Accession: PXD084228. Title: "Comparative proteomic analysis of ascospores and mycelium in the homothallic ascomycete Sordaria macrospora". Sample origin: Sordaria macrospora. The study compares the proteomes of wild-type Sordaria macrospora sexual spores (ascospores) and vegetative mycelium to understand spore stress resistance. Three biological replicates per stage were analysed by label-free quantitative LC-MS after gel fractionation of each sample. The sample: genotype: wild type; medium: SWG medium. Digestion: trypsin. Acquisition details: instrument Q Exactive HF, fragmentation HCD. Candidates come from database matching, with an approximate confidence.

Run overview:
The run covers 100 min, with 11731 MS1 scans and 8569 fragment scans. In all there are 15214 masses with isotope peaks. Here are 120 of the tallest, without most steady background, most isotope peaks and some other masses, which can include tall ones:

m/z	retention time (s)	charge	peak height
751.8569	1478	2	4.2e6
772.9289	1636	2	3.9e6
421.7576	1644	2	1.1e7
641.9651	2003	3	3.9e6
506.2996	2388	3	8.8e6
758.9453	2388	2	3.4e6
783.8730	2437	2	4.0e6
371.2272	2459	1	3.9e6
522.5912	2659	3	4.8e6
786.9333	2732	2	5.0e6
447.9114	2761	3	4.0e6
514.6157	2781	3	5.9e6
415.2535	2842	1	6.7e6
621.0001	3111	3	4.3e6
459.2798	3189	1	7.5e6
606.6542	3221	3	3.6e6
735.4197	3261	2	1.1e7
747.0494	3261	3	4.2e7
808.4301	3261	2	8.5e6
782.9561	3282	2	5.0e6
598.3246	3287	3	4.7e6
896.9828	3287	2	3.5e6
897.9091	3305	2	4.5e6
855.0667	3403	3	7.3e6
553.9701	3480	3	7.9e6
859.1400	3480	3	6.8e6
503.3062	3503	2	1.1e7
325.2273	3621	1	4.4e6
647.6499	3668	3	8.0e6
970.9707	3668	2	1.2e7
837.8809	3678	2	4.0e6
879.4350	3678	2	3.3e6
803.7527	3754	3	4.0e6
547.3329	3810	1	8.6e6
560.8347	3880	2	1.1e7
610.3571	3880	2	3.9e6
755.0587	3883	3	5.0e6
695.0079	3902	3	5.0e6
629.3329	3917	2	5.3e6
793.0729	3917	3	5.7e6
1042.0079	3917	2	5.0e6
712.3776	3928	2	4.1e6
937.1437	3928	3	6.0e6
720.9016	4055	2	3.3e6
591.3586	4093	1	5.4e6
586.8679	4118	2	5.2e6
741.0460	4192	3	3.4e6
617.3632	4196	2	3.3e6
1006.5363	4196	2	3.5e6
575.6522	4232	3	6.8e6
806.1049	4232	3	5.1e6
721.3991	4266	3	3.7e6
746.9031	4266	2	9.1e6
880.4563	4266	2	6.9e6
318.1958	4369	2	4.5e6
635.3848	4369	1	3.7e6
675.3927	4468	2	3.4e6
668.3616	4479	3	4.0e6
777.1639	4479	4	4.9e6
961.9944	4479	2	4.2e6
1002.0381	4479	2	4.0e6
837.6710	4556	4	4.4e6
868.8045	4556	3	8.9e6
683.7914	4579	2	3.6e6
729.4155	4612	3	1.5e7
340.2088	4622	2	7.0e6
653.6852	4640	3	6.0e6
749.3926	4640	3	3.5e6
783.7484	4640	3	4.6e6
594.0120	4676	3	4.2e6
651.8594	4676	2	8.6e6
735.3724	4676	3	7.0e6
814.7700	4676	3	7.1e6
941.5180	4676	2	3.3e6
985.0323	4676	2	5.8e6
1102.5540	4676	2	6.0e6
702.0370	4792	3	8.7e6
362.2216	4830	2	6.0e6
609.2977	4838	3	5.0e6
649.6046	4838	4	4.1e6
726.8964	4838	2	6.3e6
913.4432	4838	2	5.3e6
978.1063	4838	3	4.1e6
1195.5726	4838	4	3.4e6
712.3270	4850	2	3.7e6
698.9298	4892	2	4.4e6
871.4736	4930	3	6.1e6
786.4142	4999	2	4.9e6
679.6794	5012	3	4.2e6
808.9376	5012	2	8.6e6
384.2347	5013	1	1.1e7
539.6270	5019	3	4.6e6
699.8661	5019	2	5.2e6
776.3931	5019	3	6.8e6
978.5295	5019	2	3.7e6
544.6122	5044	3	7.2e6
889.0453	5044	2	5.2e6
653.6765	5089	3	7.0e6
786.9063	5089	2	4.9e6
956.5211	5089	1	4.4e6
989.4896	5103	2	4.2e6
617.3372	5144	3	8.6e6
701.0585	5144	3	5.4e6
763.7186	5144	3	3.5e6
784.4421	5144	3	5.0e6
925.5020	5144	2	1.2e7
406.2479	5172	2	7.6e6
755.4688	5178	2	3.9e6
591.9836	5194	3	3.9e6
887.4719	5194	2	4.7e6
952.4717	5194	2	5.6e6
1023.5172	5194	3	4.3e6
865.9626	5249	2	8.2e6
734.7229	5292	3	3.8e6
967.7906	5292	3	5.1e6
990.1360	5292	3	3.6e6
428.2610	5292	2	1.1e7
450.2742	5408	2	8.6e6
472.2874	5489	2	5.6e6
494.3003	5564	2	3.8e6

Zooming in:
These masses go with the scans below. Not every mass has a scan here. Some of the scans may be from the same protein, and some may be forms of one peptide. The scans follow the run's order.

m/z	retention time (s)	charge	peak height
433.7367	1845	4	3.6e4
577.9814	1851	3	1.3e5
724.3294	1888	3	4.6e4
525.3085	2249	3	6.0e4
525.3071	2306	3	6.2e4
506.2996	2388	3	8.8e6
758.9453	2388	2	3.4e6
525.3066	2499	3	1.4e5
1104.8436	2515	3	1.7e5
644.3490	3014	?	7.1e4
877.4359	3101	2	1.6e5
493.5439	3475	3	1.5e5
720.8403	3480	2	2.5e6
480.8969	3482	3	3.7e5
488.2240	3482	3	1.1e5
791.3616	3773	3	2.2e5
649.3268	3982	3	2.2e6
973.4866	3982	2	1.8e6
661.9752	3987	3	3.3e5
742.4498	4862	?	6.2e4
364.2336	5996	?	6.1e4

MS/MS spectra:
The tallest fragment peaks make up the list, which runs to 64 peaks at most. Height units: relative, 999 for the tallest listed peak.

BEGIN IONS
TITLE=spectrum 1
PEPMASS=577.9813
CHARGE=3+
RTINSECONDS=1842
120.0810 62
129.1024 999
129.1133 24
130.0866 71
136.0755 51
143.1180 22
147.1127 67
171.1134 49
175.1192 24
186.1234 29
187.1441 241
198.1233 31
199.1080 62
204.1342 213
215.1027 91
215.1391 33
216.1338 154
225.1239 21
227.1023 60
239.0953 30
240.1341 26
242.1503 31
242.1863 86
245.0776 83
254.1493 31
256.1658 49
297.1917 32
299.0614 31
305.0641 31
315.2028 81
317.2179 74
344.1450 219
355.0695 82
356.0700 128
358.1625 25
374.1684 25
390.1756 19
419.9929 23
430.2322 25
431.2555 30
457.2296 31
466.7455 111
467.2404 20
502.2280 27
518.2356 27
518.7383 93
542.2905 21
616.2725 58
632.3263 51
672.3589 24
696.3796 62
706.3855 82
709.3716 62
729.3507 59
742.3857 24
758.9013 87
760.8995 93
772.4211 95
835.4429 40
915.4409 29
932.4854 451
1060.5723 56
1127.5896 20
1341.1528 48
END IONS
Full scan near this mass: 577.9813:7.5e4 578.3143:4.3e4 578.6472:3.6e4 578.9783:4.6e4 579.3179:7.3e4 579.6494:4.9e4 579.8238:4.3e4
Candidate peptides:
1) SKVDELKPEFQNIGK	99%
Source protein: Guanine nucleotide-binding protein subunit beta-like protein (SMACR_07639, A0A8S9A073)
Peak labels: y1 147.1127, y2 204.1342, y3 317.2179, y4 431.2555, y6 706.3855, y7 835.4429, y8 932.4854, y8++ 466.7455, y9 1060.5723, y12++ 709.3716, y13++ 758.9013, b2 216.1338, b3 315.2028, b4 430.2322, b6 672.3589, y1-H2O 129.1024, y1-NH3 130.0866, y2-H2O 186.1234, y5-NH3 542.2905, y8-NH3 915.4409, b2-H2O 198.1233, b2-NH3 199.1080, b3-H2O 297.1917, internal-VDE 344.1450, internal-DEL 358.1625, internal-PEF 374.1684, internal-FQN 390.1756, internal-VDEL 457.2296, internal-PEFQ 502.2280, internal-PEFQN 616.2725, immonium F 120.0810

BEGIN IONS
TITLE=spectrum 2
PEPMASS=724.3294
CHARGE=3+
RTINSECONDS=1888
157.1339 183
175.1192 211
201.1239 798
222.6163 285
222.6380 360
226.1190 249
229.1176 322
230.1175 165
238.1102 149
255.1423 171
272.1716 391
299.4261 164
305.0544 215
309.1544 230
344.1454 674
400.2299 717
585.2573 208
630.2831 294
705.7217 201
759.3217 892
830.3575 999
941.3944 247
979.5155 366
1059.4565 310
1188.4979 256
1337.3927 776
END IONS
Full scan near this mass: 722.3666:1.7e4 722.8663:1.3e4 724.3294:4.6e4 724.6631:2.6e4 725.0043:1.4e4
Candidate peptides:
1) VEDIAPGATEETQAEDDQPR	99%
Source protein: Zinc finger ZPR1-type domain-containing protein (SMACR_06257, A0A8S8ZHM8)
Peak labels: y1 175.1192, y2 272.1716, y3 400.2299, y5 630.2831, y6 759.3217, y7 830.3575, y9 1059.4565, y10 1188.4979, b2 229.1176, b3 344.1454, y2-NH3 255.1423, y8-NH3 941.3944, a2 201.1239, internal-QP 226.1190

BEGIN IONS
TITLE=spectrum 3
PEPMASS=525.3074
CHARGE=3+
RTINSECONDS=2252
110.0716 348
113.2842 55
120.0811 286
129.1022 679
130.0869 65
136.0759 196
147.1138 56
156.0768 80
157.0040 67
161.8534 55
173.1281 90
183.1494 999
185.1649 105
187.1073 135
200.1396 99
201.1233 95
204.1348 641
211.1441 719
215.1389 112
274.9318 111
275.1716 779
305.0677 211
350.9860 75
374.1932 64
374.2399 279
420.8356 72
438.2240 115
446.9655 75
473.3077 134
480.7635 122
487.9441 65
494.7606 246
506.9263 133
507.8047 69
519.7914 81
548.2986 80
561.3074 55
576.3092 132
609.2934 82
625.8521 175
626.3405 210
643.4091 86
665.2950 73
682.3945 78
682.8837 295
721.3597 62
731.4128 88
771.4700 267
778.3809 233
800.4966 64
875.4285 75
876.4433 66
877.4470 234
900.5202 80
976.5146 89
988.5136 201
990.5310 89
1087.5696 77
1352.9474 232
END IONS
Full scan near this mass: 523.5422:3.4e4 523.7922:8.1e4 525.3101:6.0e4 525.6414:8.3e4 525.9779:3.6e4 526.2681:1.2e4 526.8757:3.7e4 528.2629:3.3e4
Candidate peptides: no reliable match

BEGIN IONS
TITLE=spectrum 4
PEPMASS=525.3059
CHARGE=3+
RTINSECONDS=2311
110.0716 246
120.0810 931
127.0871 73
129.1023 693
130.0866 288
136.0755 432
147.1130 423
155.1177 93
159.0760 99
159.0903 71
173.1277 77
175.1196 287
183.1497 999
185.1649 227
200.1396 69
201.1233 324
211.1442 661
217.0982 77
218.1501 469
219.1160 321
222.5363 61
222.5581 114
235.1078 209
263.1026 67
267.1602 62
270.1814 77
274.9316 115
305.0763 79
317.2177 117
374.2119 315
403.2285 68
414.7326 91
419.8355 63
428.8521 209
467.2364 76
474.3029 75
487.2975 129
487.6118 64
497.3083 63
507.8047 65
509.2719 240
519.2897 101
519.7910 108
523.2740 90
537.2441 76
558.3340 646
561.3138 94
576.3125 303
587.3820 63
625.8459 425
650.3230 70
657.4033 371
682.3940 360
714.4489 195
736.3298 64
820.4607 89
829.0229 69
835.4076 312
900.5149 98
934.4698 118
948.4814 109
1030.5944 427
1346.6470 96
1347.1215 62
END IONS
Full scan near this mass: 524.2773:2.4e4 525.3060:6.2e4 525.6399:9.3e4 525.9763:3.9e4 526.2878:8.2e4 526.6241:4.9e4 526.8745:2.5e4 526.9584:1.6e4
Candidate peptides:
1) LPLVGGHE(cam)GAGIVVAK	65%
2) LPLVGGH(cam)EGAGIVVAK	10%
Source protein: alcohol dehydrogenase (SMACR_02442, A0A8S8ZTK0), if the peptide is right
Peak labels (best match): y1 147.1130, y2 218.1501, y3 317.2177, y8 714.4489, y9 900.5149, y10++ 519.2897, y12++ 576.3125, y13++ 625.8459, y14++ 682.3940, y15+++ 487.6118, b2 211.1442, b11++ 523.2740, y1-H2O 129.1023, y1-NH3 130.0866, y2-H2O 200.1396, y2-NH3 201.1233, a2 183.1497, internal-LVG 270.1814, internal-PLVGGH 561.3138, immonium H 110.0716, y10++ iso1 519.7910

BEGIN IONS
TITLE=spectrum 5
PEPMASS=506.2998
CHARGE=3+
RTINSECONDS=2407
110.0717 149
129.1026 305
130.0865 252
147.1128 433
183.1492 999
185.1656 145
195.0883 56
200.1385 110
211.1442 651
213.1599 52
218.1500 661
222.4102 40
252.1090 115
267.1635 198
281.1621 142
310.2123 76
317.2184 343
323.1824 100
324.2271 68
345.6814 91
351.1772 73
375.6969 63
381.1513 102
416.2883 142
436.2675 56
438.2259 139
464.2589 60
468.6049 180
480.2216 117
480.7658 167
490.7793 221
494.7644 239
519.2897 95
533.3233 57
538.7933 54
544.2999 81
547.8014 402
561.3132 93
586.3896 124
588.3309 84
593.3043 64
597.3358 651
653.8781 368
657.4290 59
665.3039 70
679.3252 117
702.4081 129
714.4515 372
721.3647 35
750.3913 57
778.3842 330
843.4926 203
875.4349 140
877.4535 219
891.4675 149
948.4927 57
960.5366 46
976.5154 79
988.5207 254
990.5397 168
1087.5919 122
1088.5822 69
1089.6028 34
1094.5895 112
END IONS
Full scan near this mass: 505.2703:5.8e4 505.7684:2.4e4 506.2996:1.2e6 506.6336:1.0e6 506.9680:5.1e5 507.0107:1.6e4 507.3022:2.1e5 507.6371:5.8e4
Candidate peptides:
1) LPLVGGHEGAGIVVAK	99%
Source protein: alcohol dehydrogenase (SMACR_02442, A0A8S8ZTK0)
Peak labels: y1 147.1128, y2 218.1500, y3 317.2184, y4 416.2883, y6 586.3896, y7 657.4290, y8 714.4515, y9 843.4926, y10++ 490.7793, y11++ 519.2897, y12 1094.5895, y12++ 547.8014, y13++ 597.3358, y14++ 653.8781, y15++ 702.4081, y15+++ 468.6049, b2 211.1442, b3 324.2271, b11 988.5207, b11++ 494.7644, y1-H2O 129.1026, y1-NH3 130.0865, y2-H2O 200.1385, y12-H2O++ 538.7933, y13-H2O++ 588.3309, a2 183.1492, internal-LV-CO 185.1656, internal-GH 195.0883, internal-LV 213.1599, internal-GGH 252.1090, internal-PLV 310.2123, internal-VGGH 351.1772, internal-GGHE 381.1513, internal-PLVGGH 561.3132, immonium H 110.0717

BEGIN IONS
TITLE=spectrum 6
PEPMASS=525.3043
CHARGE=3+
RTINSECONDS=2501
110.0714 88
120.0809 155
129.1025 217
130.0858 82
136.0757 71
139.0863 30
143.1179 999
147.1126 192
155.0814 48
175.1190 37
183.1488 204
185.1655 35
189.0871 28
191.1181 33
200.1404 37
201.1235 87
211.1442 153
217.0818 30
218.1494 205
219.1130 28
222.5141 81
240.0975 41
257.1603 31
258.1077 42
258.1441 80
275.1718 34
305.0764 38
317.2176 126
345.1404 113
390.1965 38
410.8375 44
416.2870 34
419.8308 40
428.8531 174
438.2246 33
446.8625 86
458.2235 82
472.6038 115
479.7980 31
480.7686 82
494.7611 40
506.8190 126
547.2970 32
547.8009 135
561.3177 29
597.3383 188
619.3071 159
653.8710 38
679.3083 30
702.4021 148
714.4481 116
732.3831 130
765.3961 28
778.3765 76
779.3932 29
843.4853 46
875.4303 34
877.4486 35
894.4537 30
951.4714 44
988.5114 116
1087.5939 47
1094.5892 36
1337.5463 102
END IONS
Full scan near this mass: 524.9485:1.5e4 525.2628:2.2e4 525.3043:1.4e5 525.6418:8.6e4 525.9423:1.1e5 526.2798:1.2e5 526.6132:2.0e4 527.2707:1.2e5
Relative to scan 5, the neutral mass is about 57.01 Da heavier. The peaks in common include that scan's y4, y8, y9, y12, y12++, y13++, y14++ and y15++.
Candidate peptides:
1) (cam)-LPLVGGHEGAGIVVAK	85%
Source protein: alcohol dehydrogenase (SMACR_02442, A0A8S8ZTK0)
Peak labels: y1 147.1126, y2 218.1494, y3 317.2176, y4 416.2870, y8 714.4481, y9 843.4853, y12 1094.5892, y12++ 547.8009, y13++ 597.3383, y14++ 653.8710, y15++ 702.4021, b10 988.5114, b10++ 494.7611, y1-H2O 129.1025, y1-NH3 130.0858, y2-H2O 200.1404, y2-NH3 201.1235, a1 143.1179, internal-PL-CO 183.1488, internal-PL 211.1442, internal-EGA-H2O 240.0975, internal-EGA 258.1077, immonium H 110.0714

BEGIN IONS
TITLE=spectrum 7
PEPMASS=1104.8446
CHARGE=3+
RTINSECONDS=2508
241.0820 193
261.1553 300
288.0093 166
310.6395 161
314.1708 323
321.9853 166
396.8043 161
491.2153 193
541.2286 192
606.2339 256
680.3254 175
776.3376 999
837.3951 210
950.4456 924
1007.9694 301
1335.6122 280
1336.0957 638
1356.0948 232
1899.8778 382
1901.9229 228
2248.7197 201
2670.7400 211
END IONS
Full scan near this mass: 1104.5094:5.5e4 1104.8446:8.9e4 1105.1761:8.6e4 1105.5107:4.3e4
Candidate peptides:
1) LAEEQAANNQEVDPEAQDKGEGLVGIDDDNK isolated at M+1	60%
2) LAEEQAAN(deam)NQEVDPEAQDKGEGLVGIDDDNK	15%
3) LAEEQAANN(deam)QEVDPEAQDKGEGLVGIDDDNK	10%
Source protein: asparagine synthase (glutamine-hydrolyzing) (SMACR_05583, A0A8S8ZE15)
Peak labels (best match): y2 261.1553, y4 491.2153, y5 606.2339, y7 776.3376, y16++ 837.3951, y18 1899.8778, y18++ 950.4456, y19++ 1007.9694, y25++ 1335.6122, b3 314.1708

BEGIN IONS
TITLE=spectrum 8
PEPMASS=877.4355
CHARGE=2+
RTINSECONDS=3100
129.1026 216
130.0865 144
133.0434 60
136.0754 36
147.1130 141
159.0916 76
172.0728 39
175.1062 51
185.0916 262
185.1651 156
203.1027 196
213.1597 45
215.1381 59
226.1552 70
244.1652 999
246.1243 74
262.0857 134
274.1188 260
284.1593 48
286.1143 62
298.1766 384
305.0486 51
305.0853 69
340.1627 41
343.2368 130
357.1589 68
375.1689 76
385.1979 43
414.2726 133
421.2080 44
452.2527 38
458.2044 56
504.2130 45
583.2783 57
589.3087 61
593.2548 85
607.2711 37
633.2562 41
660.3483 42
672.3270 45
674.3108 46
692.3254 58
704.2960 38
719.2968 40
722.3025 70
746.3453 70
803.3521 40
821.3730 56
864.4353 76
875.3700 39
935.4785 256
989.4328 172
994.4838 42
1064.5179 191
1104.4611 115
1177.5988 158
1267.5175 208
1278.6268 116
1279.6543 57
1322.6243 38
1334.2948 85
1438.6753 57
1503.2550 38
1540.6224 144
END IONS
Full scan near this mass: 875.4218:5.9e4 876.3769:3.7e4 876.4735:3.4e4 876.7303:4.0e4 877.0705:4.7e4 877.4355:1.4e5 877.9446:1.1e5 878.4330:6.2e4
Candidate peptides:
1) TTLC(cam)TLEGDSYVAVPK	99%
Source protein: inositol-3-phosphate synthase (SMACR_06543, A0A8S8ZXD5)
Peak labels: y1 147.1130, y2 244.1652, y3 343.2368, y4 414.2726, y9 935.4785, y10 1064.5179, y11 1177.5988, y11++ 589.3087, y13 1438.6753, b2 203.1027, y1-H2O 129.1026, y1-NH3 130.0865, y2-H2O 226.1552, b2-H2O 185.0916, b3-H2O 298.1766, b4-H2O 458.2044, b6-H2O 672.3270, a2 175.1062, internal-TL 215.1381, internal-C(cam)T 262.0857, internal-TLC(cam)-H2O 357.1589, internal-TLC(cam) 375.1689, internal-SYVA 421.2080, internal-C(cam)TLE 504.2130, immonium C(cam) 133.0434, immonium Y 136.0754

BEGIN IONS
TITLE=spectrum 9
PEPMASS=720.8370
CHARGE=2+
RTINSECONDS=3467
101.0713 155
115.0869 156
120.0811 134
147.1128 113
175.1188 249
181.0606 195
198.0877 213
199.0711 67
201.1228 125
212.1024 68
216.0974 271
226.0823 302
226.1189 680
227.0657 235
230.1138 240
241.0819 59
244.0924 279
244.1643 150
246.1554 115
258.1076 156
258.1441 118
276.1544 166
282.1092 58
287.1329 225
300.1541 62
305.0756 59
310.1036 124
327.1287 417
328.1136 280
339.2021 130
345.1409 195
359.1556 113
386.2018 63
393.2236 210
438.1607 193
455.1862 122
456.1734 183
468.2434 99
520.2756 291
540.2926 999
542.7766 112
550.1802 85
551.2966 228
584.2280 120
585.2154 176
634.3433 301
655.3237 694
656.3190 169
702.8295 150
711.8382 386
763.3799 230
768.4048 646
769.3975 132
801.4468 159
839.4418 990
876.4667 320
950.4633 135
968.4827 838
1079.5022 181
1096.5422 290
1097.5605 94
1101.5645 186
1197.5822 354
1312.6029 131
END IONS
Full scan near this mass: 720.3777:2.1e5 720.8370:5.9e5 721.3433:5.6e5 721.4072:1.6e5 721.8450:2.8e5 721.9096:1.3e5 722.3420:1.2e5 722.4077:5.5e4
Candidate peptides:
1) QDTQEAIDFFAR	99%
Source protein: alcohol dehydrogenase (SMACR_02442, A0A8S8ZTK0)
Peak labels: y1 175.1188, y2 246.1554, y3 393.2236, y4 540.2926, y5 655.3237, y6 768.4048, y7 839.4418, y8 968.4827, y9 1096.5422, y10 1197.5822, y11 1312.6029, b2 244.0924, b3 345.1409, y8-H2O 950.4633, b2-H2O 226.0823, b2-NH3 227.0657, b3-H2O 327.1287, b3-NH3 328.1136, b4-H2O 455.1862, b4-NH3 456.1734, b5-H2O 584.2280, b5-NH3 585.2154, a1 101.0713, a2 216.0974, parent-H2O++ 711.8382, internal-TQ-H2O 212.1024, internal-TQ 230.1138, internal-QE 258.1076, internal-AID 300.1541, internal-TQE 359.1556, immonium F 120.0811

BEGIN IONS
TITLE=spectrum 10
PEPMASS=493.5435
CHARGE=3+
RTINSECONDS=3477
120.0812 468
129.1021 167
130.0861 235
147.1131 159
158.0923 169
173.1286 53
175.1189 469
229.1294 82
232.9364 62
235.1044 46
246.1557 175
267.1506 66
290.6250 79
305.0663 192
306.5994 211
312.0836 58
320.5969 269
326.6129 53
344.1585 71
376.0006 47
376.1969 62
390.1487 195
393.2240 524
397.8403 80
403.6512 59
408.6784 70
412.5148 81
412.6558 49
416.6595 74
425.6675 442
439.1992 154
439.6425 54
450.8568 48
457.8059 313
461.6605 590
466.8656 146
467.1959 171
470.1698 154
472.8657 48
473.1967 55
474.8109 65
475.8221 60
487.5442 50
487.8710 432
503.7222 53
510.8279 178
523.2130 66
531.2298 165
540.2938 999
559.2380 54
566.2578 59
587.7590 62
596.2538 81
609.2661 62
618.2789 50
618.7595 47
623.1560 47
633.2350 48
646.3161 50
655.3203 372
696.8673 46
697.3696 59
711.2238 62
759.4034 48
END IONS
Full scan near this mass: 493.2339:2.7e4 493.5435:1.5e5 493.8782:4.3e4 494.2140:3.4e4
Against scan 9, the neutral mass is about 37.95 Da heavier. Recurring here: scan 9's y1, y2, y3, y4 and y5.
Candidate peptides:
1) QDTQEAIDFFAR and a calcium ion in place of two protons (+37.947 Da), position not fixed by the fragments	90%
Source protein: alcohol dehydrogenase (SMACR_02442, A0A8S8ZTK0)
Peak labels: y1 175.1189, y2 246.1557, y3 393.2240, y4 540.2938, y5 655.3203, y8++ 503.7222, y10++ 618.2789, y10+++ 412.5148, y11+++ 450.8568, b4 473.1967, b6 711.2238, y1-NH3 158.0923, y2-NH3 229.1294, y3-NH3 376.1969, y9-NH3++ 559.2380, y10-H2O++ 609.2661, b5-NH3 623.1560, parent-H2O+++ 487.5442, parent-NH3+++ 487.8710, immonium F 120.0812

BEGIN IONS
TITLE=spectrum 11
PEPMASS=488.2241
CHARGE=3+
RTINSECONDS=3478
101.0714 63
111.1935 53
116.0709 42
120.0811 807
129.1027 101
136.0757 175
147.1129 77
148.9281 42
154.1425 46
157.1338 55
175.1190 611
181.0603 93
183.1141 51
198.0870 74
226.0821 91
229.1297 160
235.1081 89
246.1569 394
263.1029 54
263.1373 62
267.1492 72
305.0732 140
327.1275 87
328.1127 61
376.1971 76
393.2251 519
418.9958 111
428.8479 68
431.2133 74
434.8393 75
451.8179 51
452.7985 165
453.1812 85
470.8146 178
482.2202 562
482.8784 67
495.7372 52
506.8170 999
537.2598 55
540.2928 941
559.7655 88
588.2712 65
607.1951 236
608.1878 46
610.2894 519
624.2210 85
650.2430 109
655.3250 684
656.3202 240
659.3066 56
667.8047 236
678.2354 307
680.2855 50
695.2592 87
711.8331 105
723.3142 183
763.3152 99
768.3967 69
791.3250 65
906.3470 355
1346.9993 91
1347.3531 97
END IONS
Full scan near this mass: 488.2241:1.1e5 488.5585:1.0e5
Relative to scan 9, this peptide measures about 21.99 Da heavier. The peaks in common include that scan's y1, y2, y3, y4, y5 and y6.
Candidate peptides:
1) QDTQEAIDFFAR and a sodium ion in place of a proton (+21.982 Da), position not fixed by the fragments	90%
Source protein: alcohol dehydrogenase (SMACR_02442, A0A8S8ZTK0)
Peak labels: y1 175.1190, y2 246.1569, y3 393.2251, y4 540.2928, y5 655.3250, y6 768.3967, y8++ 495.7372, y9++ 559.7655, y10++ 610.2894, y11++ 667.8047, b5 624.2210, b6 695.2592, y2-NH3 229.1297, y3-NH3 376.1971, b2-H2O 226.0821, b3-H2O 327.1275, b3-NH3 328.1127, b5-NH3 607.1951, b6-NH3 678.2354, b7-NH3 791.3250, b8-NH3 906.3470, a1 101.0714, parent-H2O+++ 482.2202, internal-DF-CO 235.1081, internal-DF 263.1029, immonium F 120.0811

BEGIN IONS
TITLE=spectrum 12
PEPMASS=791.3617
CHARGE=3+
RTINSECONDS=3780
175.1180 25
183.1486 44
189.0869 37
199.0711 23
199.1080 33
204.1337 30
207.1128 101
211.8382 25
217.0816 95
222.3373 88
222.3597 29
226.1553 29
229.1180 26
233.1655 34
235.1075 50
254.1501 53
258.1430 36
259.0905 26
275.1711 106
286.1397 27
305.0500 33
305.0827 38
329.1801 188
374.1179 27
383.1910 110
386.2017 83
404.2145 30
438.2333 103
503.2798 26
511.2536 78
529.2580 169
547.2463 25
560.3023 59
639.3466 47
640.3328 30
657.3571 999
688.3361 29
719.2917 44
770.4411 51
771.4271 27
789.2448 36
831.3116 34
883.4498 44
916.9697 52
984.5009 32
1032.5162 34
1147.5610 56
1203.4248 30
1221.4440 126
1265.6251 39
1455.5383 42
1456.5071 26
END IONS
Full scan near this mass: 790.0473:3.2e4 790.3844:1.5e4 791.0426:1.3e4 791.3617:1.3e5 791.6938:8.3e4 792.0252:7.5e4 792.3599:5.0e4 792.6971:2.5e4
Candidate peptides:
1) AYPTSFNGDEEEDFIPGVEQK	90%
Source protein: Glycogen [starch] synthase (SMACR_06646, A0A8S8ZZL8)
Peak labels: y2 275.1711, y3 404.2145, y4 503.2798, y5 560.3023, y6 657.3571, y6++ 329.1801, y7 770.4411, y9 1032.5162, b2 235.1075, b13 1455.5383, y2-NH3 258.1430, y3-H2O 386.2017, y6-H2O 639.3466, y6-NH3 640.3328, a2 207.1128, internal-TS 189.0869, internal-PT 199.1080, internal-VE 229.1180, internal-PGV 254.1501, internal-EE 259.0905, internal-PTS 286.1397, internal-DEE 374.1179, internal-PGVE 383.1910, internal-PGVEQ 511.2536, internal-PTSFN 547.2463

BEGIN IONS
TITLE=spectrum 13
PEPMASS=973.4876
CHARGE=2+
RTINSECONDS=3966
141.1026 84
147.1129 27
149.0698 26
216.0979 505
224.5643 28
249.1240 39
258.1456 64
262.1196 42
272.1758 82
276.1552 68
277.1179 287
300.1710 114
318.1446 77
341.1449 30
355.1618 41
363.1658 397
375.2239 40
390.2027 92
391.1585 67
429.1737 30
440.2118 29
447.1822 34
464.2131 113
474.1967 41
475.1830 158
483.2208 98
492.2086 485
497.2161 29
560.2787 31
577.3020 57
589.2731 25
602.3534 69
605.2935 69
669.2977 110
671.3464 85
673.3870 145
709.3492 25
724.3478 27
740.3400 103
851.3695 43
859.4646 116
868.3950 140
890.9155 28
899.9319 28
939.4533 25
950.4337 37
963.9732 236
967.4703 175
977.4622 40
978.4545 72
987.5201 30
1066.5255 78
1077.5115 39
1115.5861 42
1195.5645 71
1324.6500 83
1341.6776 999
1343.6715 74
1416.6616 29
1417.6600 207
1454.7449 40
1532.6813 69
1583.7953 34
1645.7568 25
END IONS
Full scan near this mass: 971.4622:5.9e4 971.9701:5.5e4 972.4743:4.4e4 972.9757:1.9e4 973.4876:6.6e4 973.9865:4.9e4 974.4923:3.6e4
Candidate peptides:
1) TNFEIPEQQWAQVVEK	99%
Source protein: alcohol dehydrogenase (SMACR_02442, A0A8S8ZTK0)
Peak labels: y1 147.1129, y2 276.1552, y3 375.2239, y5 602.3534, y6 673.3870, y7 859.4646, y8 987.5201, y9 1115.5861, y11 1341.6776, y11++ 671.3464, y13 1583.7953, b2 216.0979, b3 363.1658, b4 492.2086, b5 605.2935, y2-H2O 258.1456, y11-NH3 1324.6500, b4-H2O 474.1967, b4-NH3 475.1830, a4 464.2131, a5 577.3020, internal-FE-CO 249.1240, internal-NF 262.1196, internal-FE 277.1179, internal-PEQ 355.1618, internal-FEI 390.2027, internal-NFE 391.1585, internal-PEQQ 483.2208, internal-PEQQW 669.2977, internal-PEQQWA 740.3400

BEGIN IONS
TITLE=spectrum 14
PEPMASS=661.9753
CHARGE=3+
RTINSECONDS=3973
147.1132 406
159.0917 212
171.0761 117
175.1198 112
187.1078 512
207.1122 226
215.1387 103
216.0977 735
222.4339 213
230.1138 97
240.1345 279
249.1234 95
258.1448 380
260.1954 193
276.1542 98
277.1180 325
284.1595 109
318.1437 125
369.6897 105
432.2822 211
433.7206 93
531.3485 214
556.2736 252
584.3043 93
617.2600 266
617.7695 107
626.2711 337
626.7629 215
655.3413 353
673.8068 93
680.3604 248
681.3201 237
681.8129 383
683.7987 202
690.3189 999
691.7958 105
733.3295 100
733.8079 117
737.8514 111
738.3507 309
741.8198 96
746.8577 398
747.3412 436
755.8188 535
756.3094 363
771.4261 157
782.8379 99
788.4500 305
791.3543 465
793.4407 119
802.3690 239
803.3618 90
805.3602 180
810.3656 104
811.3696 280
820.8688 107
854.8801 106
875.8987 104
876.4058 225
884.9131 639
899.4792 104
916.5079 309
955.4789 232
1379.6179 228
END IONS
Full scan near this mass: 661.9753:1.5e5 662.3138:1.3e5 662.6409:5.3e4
Candidate peptides:
1) TNFEIPEQQWAQVVEK with a calcium ion in place of two protons (+37.947 Da) (unlocalised)	40%
Source protein: alcohol dehydrogenase (SMACR_02442, A0A8S8ZTK0), if the peptide is right
Peak labels: y1 147.1132, y2 276.1542, y11 1379.6179, y11++ 690.3189, y12++ 746.8577, y13++ 811.3696, y14++ 884.9131, b2 216.0977, y2-H2O 258.1448, y11-H2O++ 681.3201, y11-NH3++ 681.8129, y12-H2O++ 737.8514, y12-NH3++ 738.3507, y13-H2O++ 802.3690, y14-H2O++ 875.8987, y14-NH3++ 876.4058, immonium W 159.0917

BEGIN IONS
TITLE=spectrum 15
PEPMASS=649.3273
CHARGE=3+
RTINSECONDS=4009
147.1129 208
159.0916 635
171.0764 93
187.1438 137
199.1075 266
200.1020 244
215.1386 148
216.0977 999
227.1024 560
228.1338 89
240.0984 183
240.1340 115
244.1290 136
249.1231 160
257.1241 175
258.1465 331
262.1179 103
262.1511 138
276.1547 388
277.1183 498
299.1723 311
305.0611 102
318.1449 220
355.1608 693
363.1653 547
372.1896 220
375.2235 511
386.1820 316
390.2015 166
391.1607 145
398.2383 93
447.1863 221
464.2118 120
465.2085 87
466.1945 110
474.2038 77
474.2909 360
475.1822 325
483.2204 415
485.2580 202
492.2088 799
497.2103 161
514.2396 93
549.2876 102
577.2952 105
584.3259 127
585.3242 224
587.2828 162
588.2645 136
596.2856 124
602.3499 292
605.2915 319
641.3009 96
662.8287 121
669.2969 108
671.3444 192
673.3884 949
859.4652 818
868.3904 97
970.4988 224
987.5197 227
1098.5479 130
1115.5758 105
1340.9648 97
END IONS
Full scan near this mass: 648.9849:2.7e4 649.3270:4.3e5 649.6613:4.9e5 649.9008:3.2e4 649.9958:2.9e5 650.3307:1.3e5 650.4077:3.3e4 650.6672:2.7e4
Same neutral mass as scan 13, at another charge. Shared peaks include that scan's y2, y3, y5, y6, y7, y8, y9 and y11++.
Candidate peptides:
1) TNFEIPEQQWAQVVEK	99%
Source protein: alcohol dehydrogenase (SMACR_02442, A0A8S8ZTK0)
Peak labels: y1 147.1129, y2 276.1547, y3 375.2235, y4 474.2909, y5 602.3499, y6 673.3884, y7 859.4652, y8 987.5197, y9 1115.5758, y11++ 671.3444, b2 216.0977, b3 363.1653, b4 492.2088, b5 605.2915, y2-H2O 258.1465, y5-NH3 585.3242, y8-NH3 970.4988, y8-H2O++ 485.2580, y9-NH3 1098.5479, y9-H2O++ 549.2876, y11-NH3++ 662.8287, b4-NH3 475.1822, b5-H2O 587.2828, b5-NH3 588.2645, a4 464.2118, a5 577.2952, internal-PE-CO 199.1075, internal-AQ 200.1020, internal-PE 227.1024, internal-QV 228.1338, internal-FE-CO 249.1231, internal-QQ 257.1241, internal-NF 262.1179, internal-FE 277.1183, internal-AQV 299.1723, internal-PEQ 355.1608, internal-FEI-H2O 372.1896, internal-QWA 386.1820, internal-FEI 390.2015, internal-NFE 391.1607, internal-AQVV 398.2383, internal-PEQQ 483.2204, internal-QQWA 514.2396, internal-PEQQW 669.2969, immonium W 159.0916

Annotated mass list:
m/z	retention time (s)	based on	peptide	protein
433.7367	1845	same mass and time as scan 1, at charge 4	SKVDELKPEFQNIGK	Guanine nucleotide-binding protein subunit beta-like protein (A0A8S9A073)
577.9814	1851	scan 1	SKVDELKPEFQNIGK	Guanine nucleotide-binding protein subunit beta-like protein (A0A8S9A073)
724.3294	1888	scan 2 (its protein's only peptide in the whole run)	VEDIAPGATEETQAEDDQPR	Zinc finger ZPR1-type domain-containing protein (A0A8S8ZHM8) (rests on one peptide)
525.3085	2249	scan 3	unassigned	-
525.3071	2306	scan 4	LPLVGGHE(cam)GAGIVVAK (uncertain)	alcohol dehydrogenase (A0A8S8ZTK0), if the peptide is right
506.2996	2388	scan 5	LPLVGGHEGAGIVVAK	alcohol dehydrogenase (A0A8S8ZTK0)
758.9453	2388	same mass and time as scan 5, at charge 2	LPLVGGHEGAGIVVAK	alcohol dehydrogenase (A0A8S8ZTK0)
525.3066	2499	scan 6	(cam)-LPLVGGHEGAGIVVAK	alcohol dehydrogenase (A0A8S8ZTK0)
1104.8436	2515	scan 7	LAEEQAANNQEVDPEAQDKGEGLVGIDDDNK isolated at M+1 (uncertain)	asparagine synthase (glutamine-hydrolyzing) (A0A8S8ZE15)
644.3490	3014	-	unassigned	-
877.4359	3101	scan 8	TTLC(cam)TLEGDSYVAVPK	inositol-3-phosphate synthase (A0A8S8ZXD5)
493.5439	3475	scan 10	QDTQEAIDFFAR, carrying a calcium ion in place of two protons (+37.947 Da) at an undetermined site	alcohol dehydrogenase (A0A8S8ZTK0)
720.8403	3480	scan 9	QDTQEAIDFFAR	alcohol dehydrogenase (A0A8S8ZTK0)
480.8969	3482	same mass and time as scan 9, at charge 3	QDTQEAIDFFAR	alcohol dehydrogenase (A0A8S8ZTK0)
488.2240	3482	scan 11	QDTQEAIDFFAR with a sodium ion in place of a proton (+21.982 Da); the site is not settled	alcohol dehydrogenase (A0A8S8ZTK0)
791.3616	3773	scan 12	AYPTSFNGDEEEDFIPGVEQK	Glycogen [starch] synthase (A0A8S8ZZL8)
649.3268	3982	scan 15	TNFEIPEQQWAQVVEK	alcohol dehydrogenase (A0A8S8ZTK0)
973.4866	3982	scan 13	TNFEIPEQQWAQVVEK	alcohol dehydrogenase (A0A8S8ZTK0)
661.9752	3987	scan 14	TNFEIPEQQWAQVVEK and a calcium ion in place of two protons (+37.947 Da), position not fixed by the fragments (only a guess)	alcohol dehydrogenase (A0A8S8ZTK0), if the peptide is right
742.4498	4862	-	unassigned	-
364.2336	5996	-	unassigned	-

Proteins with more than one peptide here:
- Scans 5, 6, 9, 10, 11, 13 and 15: 3 peptides of alcohol dehydrogenase (SMACR_02442, A0A8S8ZTK0). These scans cover residues 2-17, 64-79 and 305-316 of its 353 residues. Scans 4 and 14 may belong here too.